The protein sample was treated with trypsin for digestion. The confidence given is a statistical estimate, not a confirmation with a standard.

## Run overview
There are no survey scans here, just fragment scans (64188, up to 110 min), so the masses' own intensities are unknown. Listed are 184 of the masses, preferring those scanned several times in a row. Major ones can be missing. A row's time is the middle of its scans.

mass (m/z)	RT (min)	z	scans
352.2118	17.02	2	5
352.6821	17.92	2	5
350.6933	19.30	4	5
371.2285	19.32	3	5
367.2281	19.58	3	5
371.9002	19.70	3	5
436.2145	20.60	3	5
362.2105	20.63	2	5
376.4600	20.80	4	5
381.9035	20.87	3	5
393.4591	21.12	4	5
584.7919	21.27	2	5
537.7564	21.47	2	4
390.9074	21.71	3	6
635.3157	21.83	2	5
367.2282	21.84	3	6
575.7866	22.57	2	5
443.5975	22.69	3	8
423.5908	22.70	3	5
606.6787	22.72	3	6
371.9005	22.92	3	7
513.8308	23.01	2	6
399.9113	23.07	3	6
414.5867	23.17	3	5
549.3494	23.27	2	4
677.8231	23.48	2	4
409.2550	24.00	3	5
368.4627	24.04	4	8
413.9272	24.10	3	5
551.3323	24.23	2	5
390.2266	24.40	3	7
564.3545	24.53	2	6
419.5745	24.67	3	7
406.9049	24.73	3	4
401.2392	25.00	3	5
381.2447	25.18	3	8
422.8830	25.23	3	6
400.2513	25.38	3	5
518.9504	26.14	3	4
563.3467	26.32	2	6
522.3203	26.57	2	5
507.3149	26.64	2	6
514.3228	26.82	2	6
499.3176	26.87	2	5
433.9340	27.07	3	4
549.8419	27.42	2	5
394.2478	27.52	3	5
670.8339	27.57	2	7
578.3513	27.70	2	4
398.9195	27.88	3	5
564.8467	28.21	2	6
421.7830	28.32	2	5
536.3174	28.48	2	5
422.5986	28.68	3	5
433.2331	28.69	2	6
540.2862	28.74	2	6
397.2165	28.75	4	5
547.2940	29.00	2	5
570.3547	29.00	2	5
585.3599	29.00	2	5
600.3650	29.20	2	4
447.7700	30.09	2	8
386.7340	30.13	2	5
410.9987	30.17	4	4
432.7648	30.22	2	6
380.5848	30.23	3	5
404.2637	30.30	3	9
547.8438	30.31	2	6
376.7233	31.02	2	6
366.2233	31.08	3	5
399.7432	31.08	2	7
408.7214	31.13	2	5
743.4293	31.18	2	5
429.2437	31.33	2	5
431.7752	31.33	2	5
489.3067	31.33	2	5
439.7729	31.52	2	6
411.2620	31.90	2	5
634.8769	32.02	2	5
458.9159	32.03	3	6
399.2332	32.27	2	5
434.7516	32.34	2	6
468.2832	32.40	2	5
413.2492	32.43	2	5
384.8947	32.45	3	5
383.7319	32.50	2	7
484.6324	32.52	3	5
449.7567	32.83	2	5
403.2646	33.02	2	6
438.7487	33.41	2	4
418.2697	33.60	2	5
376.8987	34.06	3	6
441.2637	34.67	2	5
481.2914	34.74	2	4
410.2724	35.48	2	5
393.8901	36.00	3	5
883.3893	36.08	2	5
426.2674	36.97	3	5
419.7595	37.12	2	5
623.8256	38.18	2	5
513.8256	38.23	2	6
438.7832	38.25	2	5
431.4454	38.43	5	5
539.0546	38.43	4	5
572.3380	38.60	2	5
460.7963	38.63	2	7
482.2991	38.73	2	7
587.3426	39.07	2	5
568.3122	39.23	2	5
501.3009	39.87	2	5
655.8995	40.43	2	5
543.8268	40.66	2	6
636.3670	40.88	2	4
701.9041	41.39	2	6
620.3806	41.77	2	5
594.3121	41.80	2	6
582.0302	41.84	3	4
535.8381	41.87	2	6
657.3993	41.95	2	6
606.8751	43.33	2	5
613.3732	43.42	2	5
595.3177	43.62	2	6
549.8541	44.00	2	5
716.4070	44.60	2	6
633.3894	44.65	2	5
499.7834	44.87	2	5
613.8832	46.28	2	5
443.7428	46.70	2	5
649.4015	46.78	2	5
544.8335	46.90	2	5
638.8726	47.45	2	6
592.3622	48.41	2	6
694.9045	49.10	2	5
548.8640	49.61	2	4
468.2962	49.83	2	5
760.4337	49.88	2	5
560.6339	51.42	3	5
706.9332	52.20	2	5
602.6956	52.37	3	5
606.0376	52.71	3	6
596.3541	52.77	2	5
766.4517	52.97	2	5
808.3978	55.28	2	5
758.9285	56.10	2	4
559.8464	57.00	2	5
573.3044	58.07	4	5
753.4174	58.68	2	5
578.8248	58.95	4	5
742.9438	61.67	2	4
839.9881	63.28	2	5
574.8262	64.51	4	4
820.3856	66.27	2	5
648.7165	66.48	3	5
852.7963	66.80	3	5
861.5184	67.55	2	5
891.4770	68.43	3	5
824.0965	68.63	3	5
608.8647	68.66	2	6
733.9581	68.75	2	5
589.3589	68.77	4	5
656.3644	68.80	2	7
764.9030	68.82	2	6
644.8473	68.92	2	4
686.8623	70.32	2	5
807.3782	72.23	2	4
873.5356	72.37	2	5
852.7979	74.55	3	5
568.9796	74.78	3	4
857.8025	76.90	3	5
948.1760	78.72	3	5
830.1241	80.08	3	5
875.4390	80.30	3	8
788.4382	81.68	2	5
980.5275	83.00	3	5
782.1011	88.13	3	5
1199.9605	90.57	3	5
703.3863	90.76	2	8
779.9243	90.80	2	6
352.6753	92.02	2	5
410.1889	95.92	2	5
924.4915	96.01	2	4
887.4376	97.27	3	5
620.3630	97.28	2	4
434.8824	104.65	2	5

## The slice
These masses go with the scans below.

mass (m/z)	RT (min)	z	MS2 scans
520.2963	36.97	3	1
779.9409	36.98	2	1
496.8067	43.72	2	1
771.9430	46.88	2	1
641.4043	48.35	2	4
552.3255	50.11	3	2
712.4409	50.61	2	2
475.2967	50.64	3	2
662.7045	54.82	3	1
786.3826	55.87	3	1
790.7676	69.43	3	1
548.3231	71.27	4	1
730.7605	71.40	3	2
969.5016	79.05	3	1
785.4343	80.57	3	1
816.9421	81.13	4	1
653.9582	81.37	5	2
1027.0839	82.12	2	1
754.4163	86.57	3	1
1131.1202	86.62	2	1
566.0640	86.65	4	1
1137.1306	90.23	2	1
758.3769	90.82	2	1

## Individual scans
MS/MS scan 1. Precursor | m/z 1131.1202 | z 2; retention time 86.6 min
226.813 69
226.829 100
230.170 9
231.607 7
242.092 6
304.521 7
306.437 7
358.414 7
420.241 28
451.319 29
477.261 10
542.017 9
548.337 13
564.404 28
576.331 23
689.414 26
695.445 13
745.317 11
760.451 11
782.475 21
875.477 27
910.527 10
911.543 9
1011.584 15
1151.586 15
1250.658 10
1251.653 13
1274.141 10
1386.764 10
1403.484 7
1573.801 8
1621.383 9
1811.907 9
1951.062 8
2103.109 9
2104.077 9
Marked peaks: 420.241 (b1); 451.319 (y1); 477.261 (b2); 548.337 (a3); 564.404 (y2); 576.331 (b3); 689.414 (b4); 695.445 (y3); 760.451 (b5); 782.475 (y4); 875.477 (b6); 910.527 (y5); 1011.584 (y6); 1151.586 (b8); 1250.658 (b9); 1251.653 (b9 isotope); 1386.764 (y9)
Proposed sequence: (tmtpro)-DGVIADFEVTQSMLK(tmtpro), probability 0.99

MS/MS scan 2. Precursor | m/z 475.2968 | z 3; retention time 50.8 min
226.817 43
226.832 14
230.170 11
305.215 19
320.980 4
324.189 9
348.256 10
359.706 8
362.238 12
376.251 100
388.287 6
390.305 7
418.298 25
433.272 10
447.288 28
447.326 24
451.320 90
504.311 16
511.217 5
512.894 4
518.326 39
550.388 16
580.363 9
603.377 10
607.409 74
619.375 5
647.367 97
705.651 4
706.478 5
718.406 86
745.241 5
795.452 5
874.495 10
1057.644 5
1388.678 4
Marked peaks: 305.215 (cleaved tag); 348.256 (a1); 376.251 (b1); 447.288 (b2); 451.320 (y1); 518.326 (b3); 550.388 (y2); 607.409 (y3); 619.375 (a4); 647.367 (b4); 706.478 (y4); 718.406 (b5); 874.495 (b7)
Proposed sequence: (tmtpro)-AAAEAVGVK(tmtpro), probability 0.99

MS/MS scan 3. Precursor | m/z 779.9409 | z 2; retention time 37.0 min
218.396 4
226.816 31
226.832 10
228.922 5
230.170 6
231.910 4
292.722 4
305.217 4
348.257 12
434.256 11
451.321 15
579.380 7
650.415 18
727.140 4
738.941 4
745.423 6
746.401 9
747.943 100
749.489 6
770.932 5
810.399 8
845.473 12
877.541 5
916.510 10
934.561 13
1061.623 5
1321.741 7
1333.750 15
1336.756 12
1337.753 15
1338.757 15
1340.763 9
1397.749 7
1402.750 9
Marked peaks: 305.217 (cleaved tag); 434.256 (b1); 451.321 (y1); 579.380 (y2); 650.415 (y3); 746.401 (b4-CH4SO); 747.943 (precursor-CH4SO++); 749.489 (y4); 770.932 (precursor-H2O++); 810.399 (b4); 845.473 (b5-CH4SO); 877.541 (y5); 916.510 (b6-CH4SO); 1061.623 (y7-CH4SO)
Proposed sequence: (tmtpro)-ETM(ox)QVAQK(tmtpro), probability 0.99

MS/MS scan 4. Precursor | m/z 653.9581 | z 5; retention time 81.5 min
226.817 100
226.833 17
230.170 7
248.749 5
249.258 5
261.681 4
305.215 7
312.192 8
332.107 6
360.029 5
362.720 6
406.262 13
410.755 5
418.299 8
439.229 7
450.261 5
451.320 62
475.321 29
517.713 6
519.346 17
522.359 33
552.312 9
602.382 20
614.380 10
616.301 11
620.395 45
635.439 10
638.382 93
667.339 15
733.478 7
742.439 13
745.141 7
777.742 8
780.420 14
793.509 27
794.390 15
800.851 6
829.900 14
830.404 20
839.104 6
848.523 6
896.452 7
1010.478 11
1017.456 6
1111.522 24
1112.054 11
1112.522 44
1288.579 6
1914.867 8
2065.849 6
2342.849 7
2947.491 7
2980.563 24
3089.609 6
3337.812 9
Marked peaks: 261.681 (y2++); 305.215 (cleaved tag); 406.262 (b1); 451.320 (y1); 519.346 (b2); 522.359 (y2); 602.382 (b3-H2O); 620.395 (b3); 635.439 (y3); 733.478 (b4); 793.509 (y5)
Proposed sequence: (tmtpro)-TLTIADNGVGM(ox)NRDDVIDHLGTIAK(tmtpro) at M+2, probability 0.65; or (tmtpro)-TLTIADNGVGMNRDDVIDH(ox)LGTIAK(tmtpro) at M+2, probability 0.10; or (tmtpro)-TLTISDNGVGMTRDEVIDHLGTIAK(tmtpro) at M+1, probability 0.10

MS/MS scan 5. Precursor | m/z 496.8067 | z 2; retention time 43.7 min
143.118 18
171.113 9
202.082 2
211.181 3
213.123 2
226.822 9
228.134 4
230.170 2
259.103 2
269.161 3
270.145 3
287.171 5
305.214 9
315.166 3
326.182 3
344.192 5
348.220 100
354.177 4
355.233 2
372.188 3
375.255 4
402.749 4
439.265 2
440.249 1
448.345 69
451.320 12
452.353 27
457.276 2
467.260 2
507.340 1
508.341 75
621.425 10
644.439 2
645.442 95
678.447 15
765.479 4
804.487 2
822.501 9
Marked peaks: 143.118 (a2); 171.113 (b2); 202.082 (GSG internal); 228.134 (b3); 287.171 (a4); 305.214 (cleaved tag); 315.166 (b4); 344.192 (a5); 354.177 (b5-H2O); 372.188 (b5); 402.749 (y6-H2O++); 451.320 (y1); 467.260 (b6-H2O); 508.341 (y2); 621.425 (y3); 678.447 (y4); 765.479 (y5); 804.487 (y6-H2O); 822.501 (y6)
Proposed sequence: GIGSGLGK(tmtpro), probability 0.99

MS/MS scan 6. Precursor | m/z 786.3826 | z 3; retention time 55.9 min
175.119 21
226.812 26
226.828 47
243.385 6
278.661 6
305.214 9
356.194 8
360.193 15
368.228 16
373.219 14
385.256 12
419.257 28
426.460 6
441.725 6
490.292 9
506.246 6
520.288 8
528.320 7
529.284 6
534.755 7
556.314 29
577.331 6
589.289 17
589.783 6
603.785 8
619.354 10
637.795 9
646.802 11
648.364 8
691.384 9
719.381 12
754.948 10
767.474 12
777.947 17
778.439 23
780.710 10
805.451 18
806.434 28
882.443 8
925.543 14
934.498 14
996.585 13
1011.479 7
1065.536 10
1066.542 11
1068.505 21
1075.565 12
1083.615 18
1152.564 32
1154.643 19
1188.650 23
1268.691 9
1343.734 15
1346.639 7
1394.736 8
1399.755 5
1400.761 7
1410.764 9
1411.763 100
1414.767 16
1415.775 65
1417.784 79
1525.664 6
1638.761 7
Marked peaks: 175.119 (y1); 278.661 (b2++); 305.214 (cleaved tag); 356.194 (y3-NH3); 360.193 (b3++); 373.219 (y3); 419.257 (b1); 441.725 (b4++); 506.246 (b5++); 520.288 (y4); 528.320 (a2); 534.755 (b6++); 556.314 (b2); 619.354 (y5); 637.795 (b8-H2O++); 646.802 (b8++); 691.384 (a3); 719.381 (b3); 780.710 (precursor-NH3+++); 805.451 (y7); 882.443 (b4); 934.498 (y8); 1011.479 (b5); 1065.536 (y9); 1066.542 (y9 isotope); 1068.505 (b6); 1152.564 (y10); 1346.639 (y12); 1638.761 (y14)
Proposed sequence: (tmtpro)-NHYYEGHSMESVVFPTR, probability 0.99
Probable co-eluting peptide: (tmtpro)-NASASAPTALPLR, charge 2, m/z 786.95; its peaks: 385.256 (y3); 490.292 (b2); 648.364 (b4); 767.474 (y7); 806.434 (b6); 925.543 (y9); 996.585 (y10); 1075.565 (b9); 1083.615 (y11); 1154.643 (y12); 1188.650 (b10)

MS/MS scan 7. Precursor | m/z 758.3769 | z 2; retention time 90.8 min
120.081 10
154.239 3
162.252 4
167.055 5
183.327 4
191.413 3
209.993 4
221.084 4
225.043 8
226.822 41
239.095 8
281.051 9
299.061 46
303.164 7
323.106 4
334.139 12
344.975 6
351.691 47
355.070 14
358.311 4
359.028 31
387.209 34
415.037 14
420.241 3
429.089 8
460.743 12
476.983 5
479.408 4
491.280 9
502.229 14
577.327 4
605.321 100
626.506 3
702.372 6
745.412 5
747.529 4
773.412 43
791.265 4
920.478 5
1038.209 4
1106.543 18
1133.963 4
Marked peaks: 120.081 (immonium F); 334.139 (FAD internal); 420.241 (b1); 491.280 (b2); 502.229 (PAFAD internal); 577.327 (a3); 605.321 (b3); 702.372 (b4); 745.412 (a5); 773.412 (b5); 920.478 (b6); 1106.543 (b8)
Proposed sequence: (tmtpro)-DANPAFADLMF, probability 0.99

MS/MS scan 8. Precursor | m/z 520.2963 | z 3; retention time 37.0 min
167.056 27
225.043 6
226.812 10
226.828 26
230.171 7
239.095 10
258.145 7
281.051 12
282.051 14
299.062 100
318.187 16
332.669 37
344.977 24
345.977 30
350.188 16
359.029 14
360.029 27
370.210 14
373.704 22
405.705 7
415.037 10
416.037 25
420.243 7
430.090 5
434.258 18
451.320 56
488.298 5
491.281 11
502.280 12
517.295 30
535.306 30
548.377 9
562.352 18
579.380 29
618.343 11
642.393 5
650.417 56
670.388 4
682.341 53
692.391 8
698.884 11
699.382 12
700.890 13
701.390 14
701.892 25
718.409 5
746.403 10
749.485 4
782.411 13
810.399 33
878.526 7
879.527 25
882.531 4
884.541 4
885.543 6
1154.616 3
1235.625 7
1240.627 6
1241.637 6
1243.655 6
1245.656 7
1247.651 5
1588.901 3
The same neutral mass as scan 3, in a different charge state and at about the same time. The peaks in common include scan 3's b1, b4, y1, y2, y3 and y4.
Marked peaks: 434.258 (b1); 451.320 (y1); 517.295 (b2-H2O); 535.306 (b2); 562.352 (y2-NH3); 579.380 (y2); 618.343 (b3-CH4SO); 650.417 (y3); 682.341 (b3); 746.403 (b4-CH4SO); 749.485 (y4); 810.399 (b4)
Proposed sequence: (tmtpro)-ETM(ox)QVAQK(tmtpro), probability 0.99

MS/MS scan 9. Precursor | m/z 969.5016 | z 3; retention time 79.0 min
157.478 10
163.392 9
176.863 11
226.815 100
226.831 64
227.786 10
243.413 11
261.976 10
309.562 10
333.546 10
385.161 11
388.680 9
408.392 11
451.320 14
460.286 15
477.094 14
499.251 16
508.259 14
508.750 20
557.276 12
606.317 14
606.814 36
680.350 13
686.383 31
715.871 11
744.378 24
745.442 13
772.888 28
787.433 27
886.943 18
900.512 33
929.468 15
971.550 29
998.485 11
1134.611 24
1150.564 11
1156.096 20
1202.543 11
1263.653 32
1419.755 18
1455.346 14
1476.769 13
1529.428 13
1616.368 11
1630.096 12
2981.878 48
Marked peaks: 460.286 (y4); 508.750 (b7++); 557.276 (b8++); 606.814 (b9++); 680.350 (b10++); 686.383 (y6); 715.871 (b11++); 744.378 (b12++); 772.888 (b13++); 787.433 (y7); 886.943 (b15++); 900.512 (y8); 929.468 (b6); 971.550 (y9); 998.485 (b7-H2O); 1134.611 (y10); 1150.564 (b20-H2O++); 1263.653 (y11); 1419.755 (y13); 1476.769 (y14)
Proposed sequence: (tmtpro)-N(deam)HDTGVSPVFAGGVEYAITPEIATR, probability 0.85

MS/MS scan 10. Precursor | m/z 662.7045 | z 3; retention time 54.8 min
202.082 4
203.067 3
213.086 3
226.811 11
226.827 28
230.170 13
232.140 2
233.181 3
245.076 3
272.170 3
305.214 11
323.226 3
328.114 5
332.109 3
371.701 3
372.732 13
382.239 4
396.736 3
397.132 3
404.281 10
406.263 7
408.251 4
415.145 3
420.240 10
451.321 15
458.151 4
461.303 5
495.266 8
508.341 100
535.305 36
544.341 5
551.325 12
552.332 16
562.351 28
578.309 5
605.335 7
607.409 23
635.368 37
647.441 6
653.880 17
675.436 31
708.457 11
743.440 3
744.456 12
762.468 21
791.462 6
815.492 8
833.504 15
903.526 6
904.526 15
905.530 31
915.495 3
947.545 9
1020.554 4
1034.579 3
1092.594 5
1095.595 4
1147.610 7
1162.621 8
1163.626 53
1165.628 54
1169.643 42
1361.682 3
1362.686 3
Marked peaks: 305.214 (cleaved tag); 332.109 (SDE internal); 404.281 (b1); 451.321 (y1); 461.303 (b2); 508.341 (y2); 544.341 (b3-H2O); 562.351 (b3); 607.409 (y3); 647.441 (a4); 675.436 (b4); 708.457 (y4); 744.456 (b5-H2O); 762.468 (b5); 815.492 (b6-H2O); 833.504 (b6); 947.545 (b7); 1034.579 (b8); 1361.682 (b11-H2O); 1362.686 (b11-H2O isotope)
Proposed sequence: (tmtpro)-VGTISANSDETVGK(tmtpro), probability 0.99

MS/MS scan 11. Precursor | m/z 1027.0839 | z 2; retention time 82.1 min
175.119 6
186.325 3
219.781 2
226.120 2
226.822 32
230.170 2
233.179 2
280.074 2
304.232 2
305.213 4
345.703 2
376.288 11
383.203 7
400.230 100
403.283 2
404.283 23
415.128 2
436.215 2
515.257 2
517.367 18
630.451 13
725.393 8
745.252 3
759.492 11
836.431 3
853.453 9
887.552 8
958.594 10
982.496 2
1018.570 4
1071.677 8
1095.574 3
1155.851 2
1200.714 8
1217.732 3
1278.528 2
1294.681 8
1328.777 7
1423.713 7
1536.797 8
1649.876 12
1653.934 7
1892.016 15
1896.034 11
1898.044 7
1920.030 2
Marked peaks: 175.119 (y1); 226.120 (QP internal); 305.213 (cleaved tag); 376.288 (a1); 383.203 (y3-NH3); 400.230 (y3); 404.283 (b1); 515.257 (y4); 517.367 (b2); 630.451 (b3); 725.393 (y6); 759.492 (b4); 836.431 (y7-NH3); 853.453 (y7); 887.552 (b5); 958.594 (b6); 982.496 (y8); 1018.570 (precursor-NH3++); 1071.677 (b7); 1095.574 (y9); 1200.714 (b8); 1294.681 (y11); 1328.777 (b9); 1423.713 (y12); 1536.797 (y13); 1649.876 (y14); 1653.934 (b12)
Proposed sequence: (tmtpro)-VLIEQAIEQPLDPQR, probability 0.99

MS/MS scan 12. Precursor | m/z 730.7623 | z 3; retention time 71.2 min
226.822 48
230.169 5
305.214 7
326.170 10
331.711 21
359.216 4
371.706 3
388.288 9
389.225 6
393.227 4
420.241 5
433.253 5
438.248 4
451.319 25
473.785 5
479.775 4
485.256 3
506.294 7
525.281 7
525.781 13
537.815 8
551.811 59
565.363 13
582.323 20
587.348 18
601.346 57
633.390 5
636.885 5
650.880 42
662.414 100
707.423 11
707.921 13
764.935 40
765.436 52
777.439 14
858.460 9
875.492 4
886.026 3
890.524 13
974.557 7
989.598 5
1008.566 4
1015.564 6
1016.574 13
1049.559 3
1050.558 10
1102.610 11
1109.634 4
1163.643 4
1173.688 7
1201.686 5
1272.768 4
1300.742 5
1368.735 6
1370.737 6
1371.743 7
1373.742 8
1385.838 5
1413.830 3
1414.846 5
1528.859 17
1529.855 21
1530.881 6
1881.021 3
Marked peaks: 305.214 (cleaved tag); 326.170 (LDP internal); 331.711 (y3++); 389.225 (y4++); 420.241 (b1); 438.248 (b5++); 451.319 (y1); 551.811 (b7++); 565.363 (y2); 601.346 (b8++); 650.880 (b9++); 662.414 (y3); 707.423 (b10++); 707.921 (b10++ isotope); 764.935 (b11++); 765.436 (b11++ isotope); 777.439 (y4); 858.460 (b5-NH3); 875.492 (b5); 886.026 (y13++); 890.524 (y5); 974.557 (b6); 989.598 (y6); 1102.610 (b7); 1173.688 (a8); 1201.686 (b8); 1300.742 (b9); 1385.838 (a10); 1413.830 (b10); 1528.859 (b11); 1529.855 (b11 isotope)
Proposed sequence: (tmtpro)-DREGIVQVVLDPNK(tmtpro), probability 0.99

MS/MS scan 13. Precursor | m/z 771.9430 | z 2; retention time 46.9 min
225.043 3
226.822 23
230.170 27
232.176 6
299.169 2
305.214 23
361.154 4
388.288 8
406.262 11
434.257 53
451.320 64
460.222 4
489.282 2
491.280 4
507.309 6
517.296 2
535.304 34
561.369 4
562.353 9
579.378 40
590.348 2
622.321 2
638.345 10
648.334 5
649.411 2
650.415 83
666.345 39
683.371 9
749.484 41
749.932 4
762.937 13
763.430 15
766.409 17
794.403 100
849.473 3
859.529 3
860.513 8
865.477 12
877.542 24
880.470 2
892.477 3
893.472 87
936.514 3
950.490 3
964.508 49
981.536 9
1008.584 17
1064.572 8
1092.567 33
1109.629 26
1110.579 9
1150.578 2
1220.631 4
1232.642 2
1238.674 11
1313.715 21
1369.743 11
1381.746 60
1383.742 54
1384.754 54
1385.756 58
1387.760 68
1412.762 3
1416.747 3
Compared with scan 8, the neutral mass is about 16.00 Da lighter. Shared peaks include scan 8's b1, b2, y1, y2, y3 and y4. Moved by the same mass: scan 8's b3 to 666.345, b4 to 794.403.
Marked peaks: 299.169 (QVA internal); 305.214 (cleaved tag); 361.154 (TMQ internal); 406.262 (a1); 434.257 (b1); 451.320 (y1); 460.222 (TMQV internal); 507.309 (a2); 517.296 (b2-H2O); 535.304 (b2); 561.369 (y2-H2O); 562.353 (y2-NH3); 579.378 (y2); 638.345 (a3); 648.334 (b3-H2O); 650.415 (y3); 666.345 (b3); 749.484 (y4); 762.937 (precursor-H2O++); 763.430 (precursor-NH3++); 766.409 (a4); 794.403 (b4); 860.513 (y5-NH3); 865.477 (a5); 877.542 (y5); 893.472 (b5); 936.514 (a6); 964.508 (b6); 1008.584 (y6); 1064.572 (a7); 1092.567 (b7); 1109.629 (y7)
Proposed sequence: (tmtpro)-ETMQVAQK(tmtpro), probability 0.99

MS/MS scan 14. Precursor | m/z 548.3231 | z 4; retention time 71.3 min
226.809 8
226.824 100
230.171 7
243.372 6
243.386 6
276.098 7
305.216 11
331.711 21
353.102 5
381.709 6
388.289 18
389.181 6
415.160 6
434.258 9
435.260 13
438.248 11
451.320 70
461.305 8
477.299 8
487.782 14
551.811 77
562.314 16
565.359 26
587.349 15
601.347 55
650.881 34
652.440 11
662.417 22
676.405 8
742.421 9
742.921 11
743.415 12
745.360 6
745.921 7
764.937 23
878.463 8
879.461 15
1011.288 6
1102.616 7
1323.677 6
Same neutral mass as scan 12, in a different charge state and at about the same time. The peaks in common include scan 12's b7++, b8++, b9++, b11++, y1, y2, y3 and y3++.
Marked peaks: 305.216 (cleaved tag); 331.711 (y3++); 381.709 (b4++); 438.248 (b5++); 451.320 (y1); 487.782 (b6++); 551.811 (b7++); 565.359 (y2); 601.347 (b8++); 650.881 (b9++); 662.417 (y3); 764.937 (b11++); 1102.616 (b7)
Proposed sequence: (tmtpro)-DREGIVQVVLDPNK(tmtpro), probability 0.99

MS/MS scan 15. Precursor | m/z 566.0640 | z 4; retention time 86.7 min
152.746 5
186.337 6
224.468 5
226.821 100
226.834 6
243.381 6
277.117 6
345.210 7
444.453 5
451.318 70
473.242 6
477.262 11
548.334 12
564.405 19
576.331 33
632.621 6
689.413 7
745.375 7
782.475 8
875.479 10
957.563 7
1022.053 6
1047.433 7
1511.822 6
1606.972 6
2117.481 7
Same neutral mass as scan 1, at another charge and at about the same time. The peaks in common include scan 1's b2, b3, b4, b6, y1, y2 and y4.
Marked peaks: 277.117 (FE internal); 451.318 (y1); 477.262 (b2); 548.334 (a3); 564.405 (y2); 576.331 (b3); 689.413 (b4); 782.475 (y4); 875.479 (b6)
Proposed sequence: (tmtpro)-DGVIADFEVTQSMLK(tmtpro), probability 0.99

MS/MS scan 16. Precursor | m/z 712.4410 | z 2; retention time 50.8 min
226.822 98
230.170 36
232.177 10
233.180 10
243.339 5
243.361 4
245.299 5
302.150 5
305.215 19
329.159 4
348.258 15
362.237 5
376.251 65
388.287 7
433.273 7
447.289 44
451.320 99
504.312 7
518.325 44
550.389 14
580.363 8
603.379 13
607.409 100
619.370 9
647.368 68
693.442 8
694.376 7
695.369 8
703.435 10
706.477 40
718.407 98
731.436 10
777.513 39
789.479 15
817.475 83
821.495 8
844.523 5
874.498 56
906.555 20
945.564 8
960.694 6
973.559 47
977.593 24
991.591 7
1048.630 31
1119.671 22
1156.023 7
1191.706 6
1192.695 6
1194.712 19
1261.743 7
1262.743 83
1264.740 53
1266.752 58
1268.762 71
Same neutral mass as scan 2, at another charge and at about the same time. Shared peaks include scan 2's b3, b4, b5, b7, y1, y2, y3 and y4.
Marked peaks: 305.215 (cleaved tag); 348.258 (a1); 376.251 (b1); 447.289 (b2); 451.320 (y1); 518.325 (b3); 550.389 (y2); 607.409 (y3); 619.370 (a4); 647.368 (b4); 703.435 (precursor-H2O++); 706.477 (y4); 718.407 (b5); 777.513 (y5); 789.479 (a6); 817.475 (b6); 874.498 (b7); 906.555 (y6); 945.564 (a8); 973.559 (b8); 977.593 (y7); 1048.630 (y8)
Proposed sequence: (tmtpro)-AAAEAVGVK(tmtpro), probability 0.99

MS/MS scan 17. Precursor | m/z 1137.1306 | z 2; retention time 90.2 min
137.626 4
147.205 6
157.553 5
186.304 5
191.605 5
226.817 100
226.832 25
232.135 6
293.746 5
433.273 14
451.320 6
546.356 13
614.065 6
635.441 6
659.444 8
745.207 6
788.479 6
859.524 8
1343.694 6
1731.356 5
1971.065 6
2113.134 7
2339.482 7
Marked peaks: 433.273 (b1); 451.320 (y1); 546.356 (b2); 635.441 (y3); 659.444 (b3); 788.479 (b4); 859.524 (b5); 1343.694 (y9)
Proposed sequence: (tmtpro)-QLLEAAYTEAEDALK(tmtpro), probability 0.99

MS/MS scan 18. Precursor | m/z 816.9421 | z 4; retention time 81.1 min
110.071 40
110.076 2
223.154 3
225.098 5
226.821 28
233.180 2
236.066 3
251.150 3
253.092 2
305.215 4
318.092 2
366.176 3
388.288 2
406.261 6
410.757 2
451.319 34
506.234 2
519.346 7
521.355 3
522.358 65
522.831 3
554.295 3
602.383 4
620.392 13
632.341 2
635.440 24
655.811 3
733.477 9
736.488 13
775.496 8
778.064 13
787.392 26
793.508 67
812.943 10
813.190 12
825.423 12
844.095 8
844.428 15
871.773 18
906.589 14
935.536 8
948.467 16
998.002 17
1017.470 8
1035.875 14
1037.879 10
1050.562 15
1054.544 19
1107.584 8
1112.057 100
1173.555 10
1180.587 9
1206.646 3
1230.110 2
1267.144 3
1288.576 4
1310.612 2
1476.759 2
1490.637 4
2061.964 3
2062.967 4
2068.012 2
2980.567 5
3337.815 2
Marked peaks: 110.071 (immonium H); 223.154 (HL-CO internal); 225.098 (DH-CO internal); 251.150 (HL internal); 253.092 (DH internal); 305.215 (cleaved tag); 366.176 (IDH internal); 406.261 (b1); 451.319 (y1); 519.346 (b2); 522.358 (y2); 602.383 (b3-H2O); 620.392 (b3); 635.440 (y3); 733.477 (b4); 736.488 (y4); 775.496 (y5-H2O); 793.508 (y5); 906.589 (y6); 935.536 (b6); 1476.759 (b12-H2O)
Proposed sequence: (tmtpro)-TLTISDNGVGMTRDEVIDHLGTIAK(tmtpro), probability 0.90

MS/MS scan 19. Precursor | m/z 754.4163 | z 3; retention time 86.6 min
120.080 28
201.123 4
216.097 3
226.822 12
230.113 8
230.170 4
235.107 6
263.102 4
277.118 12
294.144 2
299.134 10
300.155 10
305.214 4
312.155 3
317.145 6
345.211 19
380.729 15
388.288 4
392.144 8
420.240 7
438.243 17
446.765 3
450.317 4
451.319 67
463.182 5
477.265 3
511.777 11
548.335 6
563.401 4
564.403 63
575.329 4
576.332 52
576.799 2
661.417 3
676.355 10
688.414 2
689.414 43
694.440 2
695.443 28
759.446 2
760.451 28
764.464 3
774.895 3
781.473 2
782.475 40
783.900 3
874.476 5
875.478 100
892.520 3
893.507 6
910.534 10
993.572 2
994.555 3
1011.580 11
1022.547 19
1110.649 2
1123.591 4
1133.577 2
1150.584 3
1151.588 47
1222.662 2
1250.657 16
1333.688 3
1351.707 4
Same neutral mass as scan 15, in a different charge state and at about the same time. The peaks in common include that scan's b2, b3, b4, b6, y1, y2 and y4.
Marked peaks: 120.080 (immonium F); 201.123 (VT internal); 216.097 (QS internal); 230.113 (TQ internal); 235.107 (DF-CO internal); 263.102 (DF internal); 277.118 (FE internal); 299.134 (TQS-H2O internal); 300.155 (IAD internal); 305.214 (cleaved tag); 317.145 (TQS internal); 392.144 (DFE internal); 420.240 (b1); 446.765 (y5-H2O++); 451.319 (y1); 463.182 (ADFE internal); 477.265 (b2); 548.335 (a3); 564.403 (y2); 576.332 (b3); 661.417 (a4); 689.414 (b4); 695.443 (y3); 760.451 (b5); 764.464 (y4-H2O); 782.475 (y4); 875.478 (b6); 892.520 (y5-H2O); 893.507 (y5-NH3); 910.534 (y5); 993.572 (y6-H2O); 994.555 (y6-NH3); 1011.580 (y6); 1022.547 (b7); 1110.649 (y7); 1123.591 (a8); 1133.577 (b8-H2O); 1151.588 (b8); 1222.662 (y8-NH3); 1250.657 (b9); 1333.688 (b10-H2O); 1351.707 (b10)
Proposed sequence: (tmtpro)-DGVIADFEVTQSMLK(tmtpro), probability 0.99

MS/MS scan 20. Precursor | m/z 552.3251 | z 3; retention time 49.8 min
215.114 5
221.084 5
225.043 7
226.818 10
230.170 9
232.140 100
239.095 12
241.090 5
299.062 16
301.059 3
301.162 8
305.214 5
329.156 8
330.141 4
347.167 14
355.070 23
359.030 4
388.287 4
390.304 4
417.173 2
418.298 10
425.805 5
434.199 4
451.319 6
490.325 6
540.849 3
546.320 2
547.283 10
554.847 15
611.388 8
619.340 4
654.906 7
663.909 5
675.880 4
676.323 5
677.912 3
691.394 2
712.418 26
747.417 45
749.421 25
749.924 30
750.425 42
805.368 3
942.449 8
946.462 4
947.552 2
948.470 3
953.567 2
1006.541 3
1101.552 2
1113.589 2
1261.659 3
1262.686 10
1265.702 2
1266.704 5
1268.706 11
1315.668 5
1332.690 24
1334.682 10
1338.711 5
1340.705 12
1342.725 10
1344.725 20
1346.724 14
Marked peaks: 215.114 (y2-NH3); 232.140 (y2); 305.214 (cleaved tag); 329.156 (y3-H2O); 330.141 (y3-NH3); 347.167 (y3); 390.304 (a1); 417.173 (y4-NH3); 418.298 (b1); 425.805 (b2++); 434.199 (y4); 490.325 (b3++); 546.320 (precursor-H2O+++); 547.283 (y5); 554.847 (b4++); 611.388 (b5++); 619.340 (y8++); 654.906 (b6++); 676.323 (y6); 691.394 (K(tmtpro)EE internal); 712.418 (b7++); 805.368 (y7)
Proposed sequence: (tmtpro)-IK(tmtpro)EELSN(deam)GR, probability 0.99

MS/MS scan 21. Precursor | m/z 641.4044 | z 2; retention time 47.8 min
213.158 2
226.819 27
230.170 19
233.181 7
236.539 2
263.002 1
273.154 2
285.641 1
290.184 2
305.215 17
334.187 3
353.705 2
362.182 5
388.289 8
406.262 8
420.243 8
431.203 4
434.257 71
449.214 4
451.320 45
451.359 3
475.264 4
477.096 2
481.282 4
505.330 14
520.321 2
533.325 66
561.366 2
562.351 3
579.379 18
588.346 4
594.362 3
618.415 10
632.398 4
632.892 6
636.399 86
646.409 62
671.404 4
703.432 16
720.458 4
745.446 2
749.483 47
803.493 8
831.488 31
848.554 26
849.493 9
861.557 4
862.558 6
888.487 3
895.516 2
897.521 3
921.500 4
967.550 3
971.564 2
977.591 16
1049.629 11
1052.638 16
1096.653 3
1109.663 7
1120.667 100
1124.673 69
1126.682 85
Marked peaks: -
Proposed sequence: none found

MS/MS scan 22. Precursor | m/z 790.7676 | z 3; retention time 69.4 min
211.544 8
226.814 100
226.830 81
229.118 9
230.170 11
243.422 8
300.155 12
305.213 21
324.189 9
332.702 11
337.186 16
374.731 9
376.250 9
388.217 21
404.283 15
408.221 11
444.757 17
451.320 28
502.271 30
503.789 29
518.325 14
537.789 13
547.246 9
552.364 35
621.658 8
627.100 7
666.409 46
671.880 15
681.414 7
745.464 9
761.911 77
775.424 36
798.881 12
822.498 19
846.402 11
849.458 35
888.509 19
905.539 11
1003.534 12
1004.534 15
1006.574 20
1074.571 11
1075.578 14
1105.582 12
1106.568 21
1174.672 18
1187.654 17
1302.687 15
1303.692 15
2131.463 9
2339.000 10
Marked peaks: 300.155 (IDA internal); 305.213 (cleaved tag); 374.731 (y4-NH3++); 404.283 (b1); 451.320 (y1); 518.325 (b2); 552.364 (y2); 666.409 (y3); 775.424 (b4); 822.498 (y5); 888.509 (b5); 905.539 (y6-CH4SO); 1003.534 (b6); 1004.534 (b6 isotope); 1074.571 (b7); 1075.578 (b7 isotope); 1187.654 (b8); 1302.687 (b9); 1303.692 (b9 isotope)
Proposed sequence: (tmtpro)-VNEQIDALDVM(ox)GVNTK(tmtpro), probability 0.99

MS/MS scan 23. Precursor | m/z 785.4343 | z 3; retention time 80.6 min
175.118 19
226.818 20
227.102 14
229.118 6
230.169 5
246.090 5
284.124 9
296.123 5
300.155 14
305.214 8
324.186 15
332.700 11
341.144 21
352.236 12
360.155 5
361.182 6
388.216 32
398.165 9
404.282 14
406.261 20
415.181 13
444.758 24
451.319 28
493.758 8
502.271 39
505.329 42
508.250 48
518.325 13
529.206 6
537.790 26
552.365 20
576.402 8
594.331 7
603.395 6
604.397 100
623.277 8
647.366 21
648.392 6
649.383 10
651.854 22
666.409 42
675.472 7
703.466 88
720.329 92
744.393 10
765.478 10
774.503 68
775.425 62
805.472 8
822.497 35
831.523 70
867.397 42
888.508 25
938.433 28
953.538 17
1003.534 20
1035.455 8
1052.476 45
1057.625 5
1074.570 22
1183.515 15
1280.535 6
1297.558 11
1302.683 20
Compared with scan 22, the neutral mass is about 16.00 Da lighter. Recurring here: scan 22's b5, b6, b7, b9, y1, y2, y3 and y5.
Marked peaks: 300.155 (IDA internal); 305.214 (cleaved tag); 404.282 (b1); 415.181 (DALD internal); 451.319 (y1); 518.325 (b2); 552.365 (y2); 647.366 (b3); 648.392 (y3-H2O); 649.383 (y3-NH3); 666.409 (y3); 765.478 (y4); 775.425 (b4); 805.472 (y5-NH3); 822.497 (y5); 888.508 (b5); 953.538 (y6); 1003.534 (b6); 1074.570 (b7); 1302.683 (b9)
Proposed sequence: (tmtpro)-VNEQIDALDVMGVNTK(tmtpro), probability 0.99
Probable co-eluting peptide: (tmtpro)-TVVVAGPENMNAFPDFADR, charge 3, m/z 785.40; its peaks: 175.118 (y1); 361.182 (y3); 505.329 (b2); 508.250 (y4); 604.397 (b3); 623.277 (y5); 703.466 (b4); 720.329 (y6); 774.503 (b5); 831.523 (b6); 867.397 (y7); 938.433 (y8); 1052.476 (y9); 1057.625 (b8); 1183.515 (y10); 1297.558 (y11)

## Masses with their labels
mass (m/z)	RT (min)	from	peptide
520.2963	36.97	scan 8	(tmtpro)-ETM(ox)QVAQK(tmtpro)
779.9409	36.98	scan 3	(tmtpro)-ETM(ox)QVAQK(tmtpro)
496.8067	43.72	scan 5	GIGSGLGK(tmtpro)
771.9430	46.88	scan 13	(tmtpro)-ETMQVAQK(tmtpro)
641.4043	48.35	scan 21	unassigned
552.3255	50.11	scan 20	(tmtpro)-IK(tmtpro)EELSN(deam)GR
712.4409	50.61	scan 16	(tmtpro)-AAAEAVGVK(tmtpro)
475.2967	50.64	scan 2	(tmtpro)-AAAEAVGVK(tmtpro)
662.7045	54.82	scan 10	(tmtpro)-VGTISANSDETVGK(tmtpro)
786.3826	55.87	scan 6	(tmtpro)-NHYYEGHSMESVVFPTR
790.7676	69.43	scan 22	(tmtpro)-VNEQIDALDVM(ox)GVNTK(tmtpro)
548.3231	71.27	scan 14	(tmtpro)-DREGIVQVVLDPNK(tmtpro)
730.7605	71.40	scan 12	(tmtpro)-DREGIVQVVLDPNK(tmtpro)
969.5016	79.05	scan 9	(tmtpro)-N(deam)HDTGVSPVFAGGVEYAITPEIATR
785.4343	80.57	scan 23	(tmtpro)-VNEQIDALDVMGVNTK(tmtpro)
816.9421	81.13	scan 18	(tmtpro)-TLTISDNGVGMTRDEVIDHLGTIAK(tmtpro)
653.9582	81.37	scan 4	(tmtpro)-TLTIADNGVGM(ox)NRDDVIDHLGTIAK(tmtpro) at M+2 (uncertain)
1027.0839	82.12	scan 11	(tmtpro)-VLIEQAIEQPLDPQR
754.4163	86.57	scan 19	(tmtpro)-DGVIADFEVTQSMLK(tmtpro)
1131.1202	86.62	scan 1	(tmtpro)-DGVIADFEVTQSMLK(tmtpro)
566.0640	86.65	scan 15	(tmtpro)-DGVIADFEVTQSMLK(tmtpro)
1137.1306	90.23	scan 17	(tmtpro)-QLLEAAYTEAEDALK(tmtpro)
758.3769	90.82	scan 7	(tmtpro)-DANPAFADLMF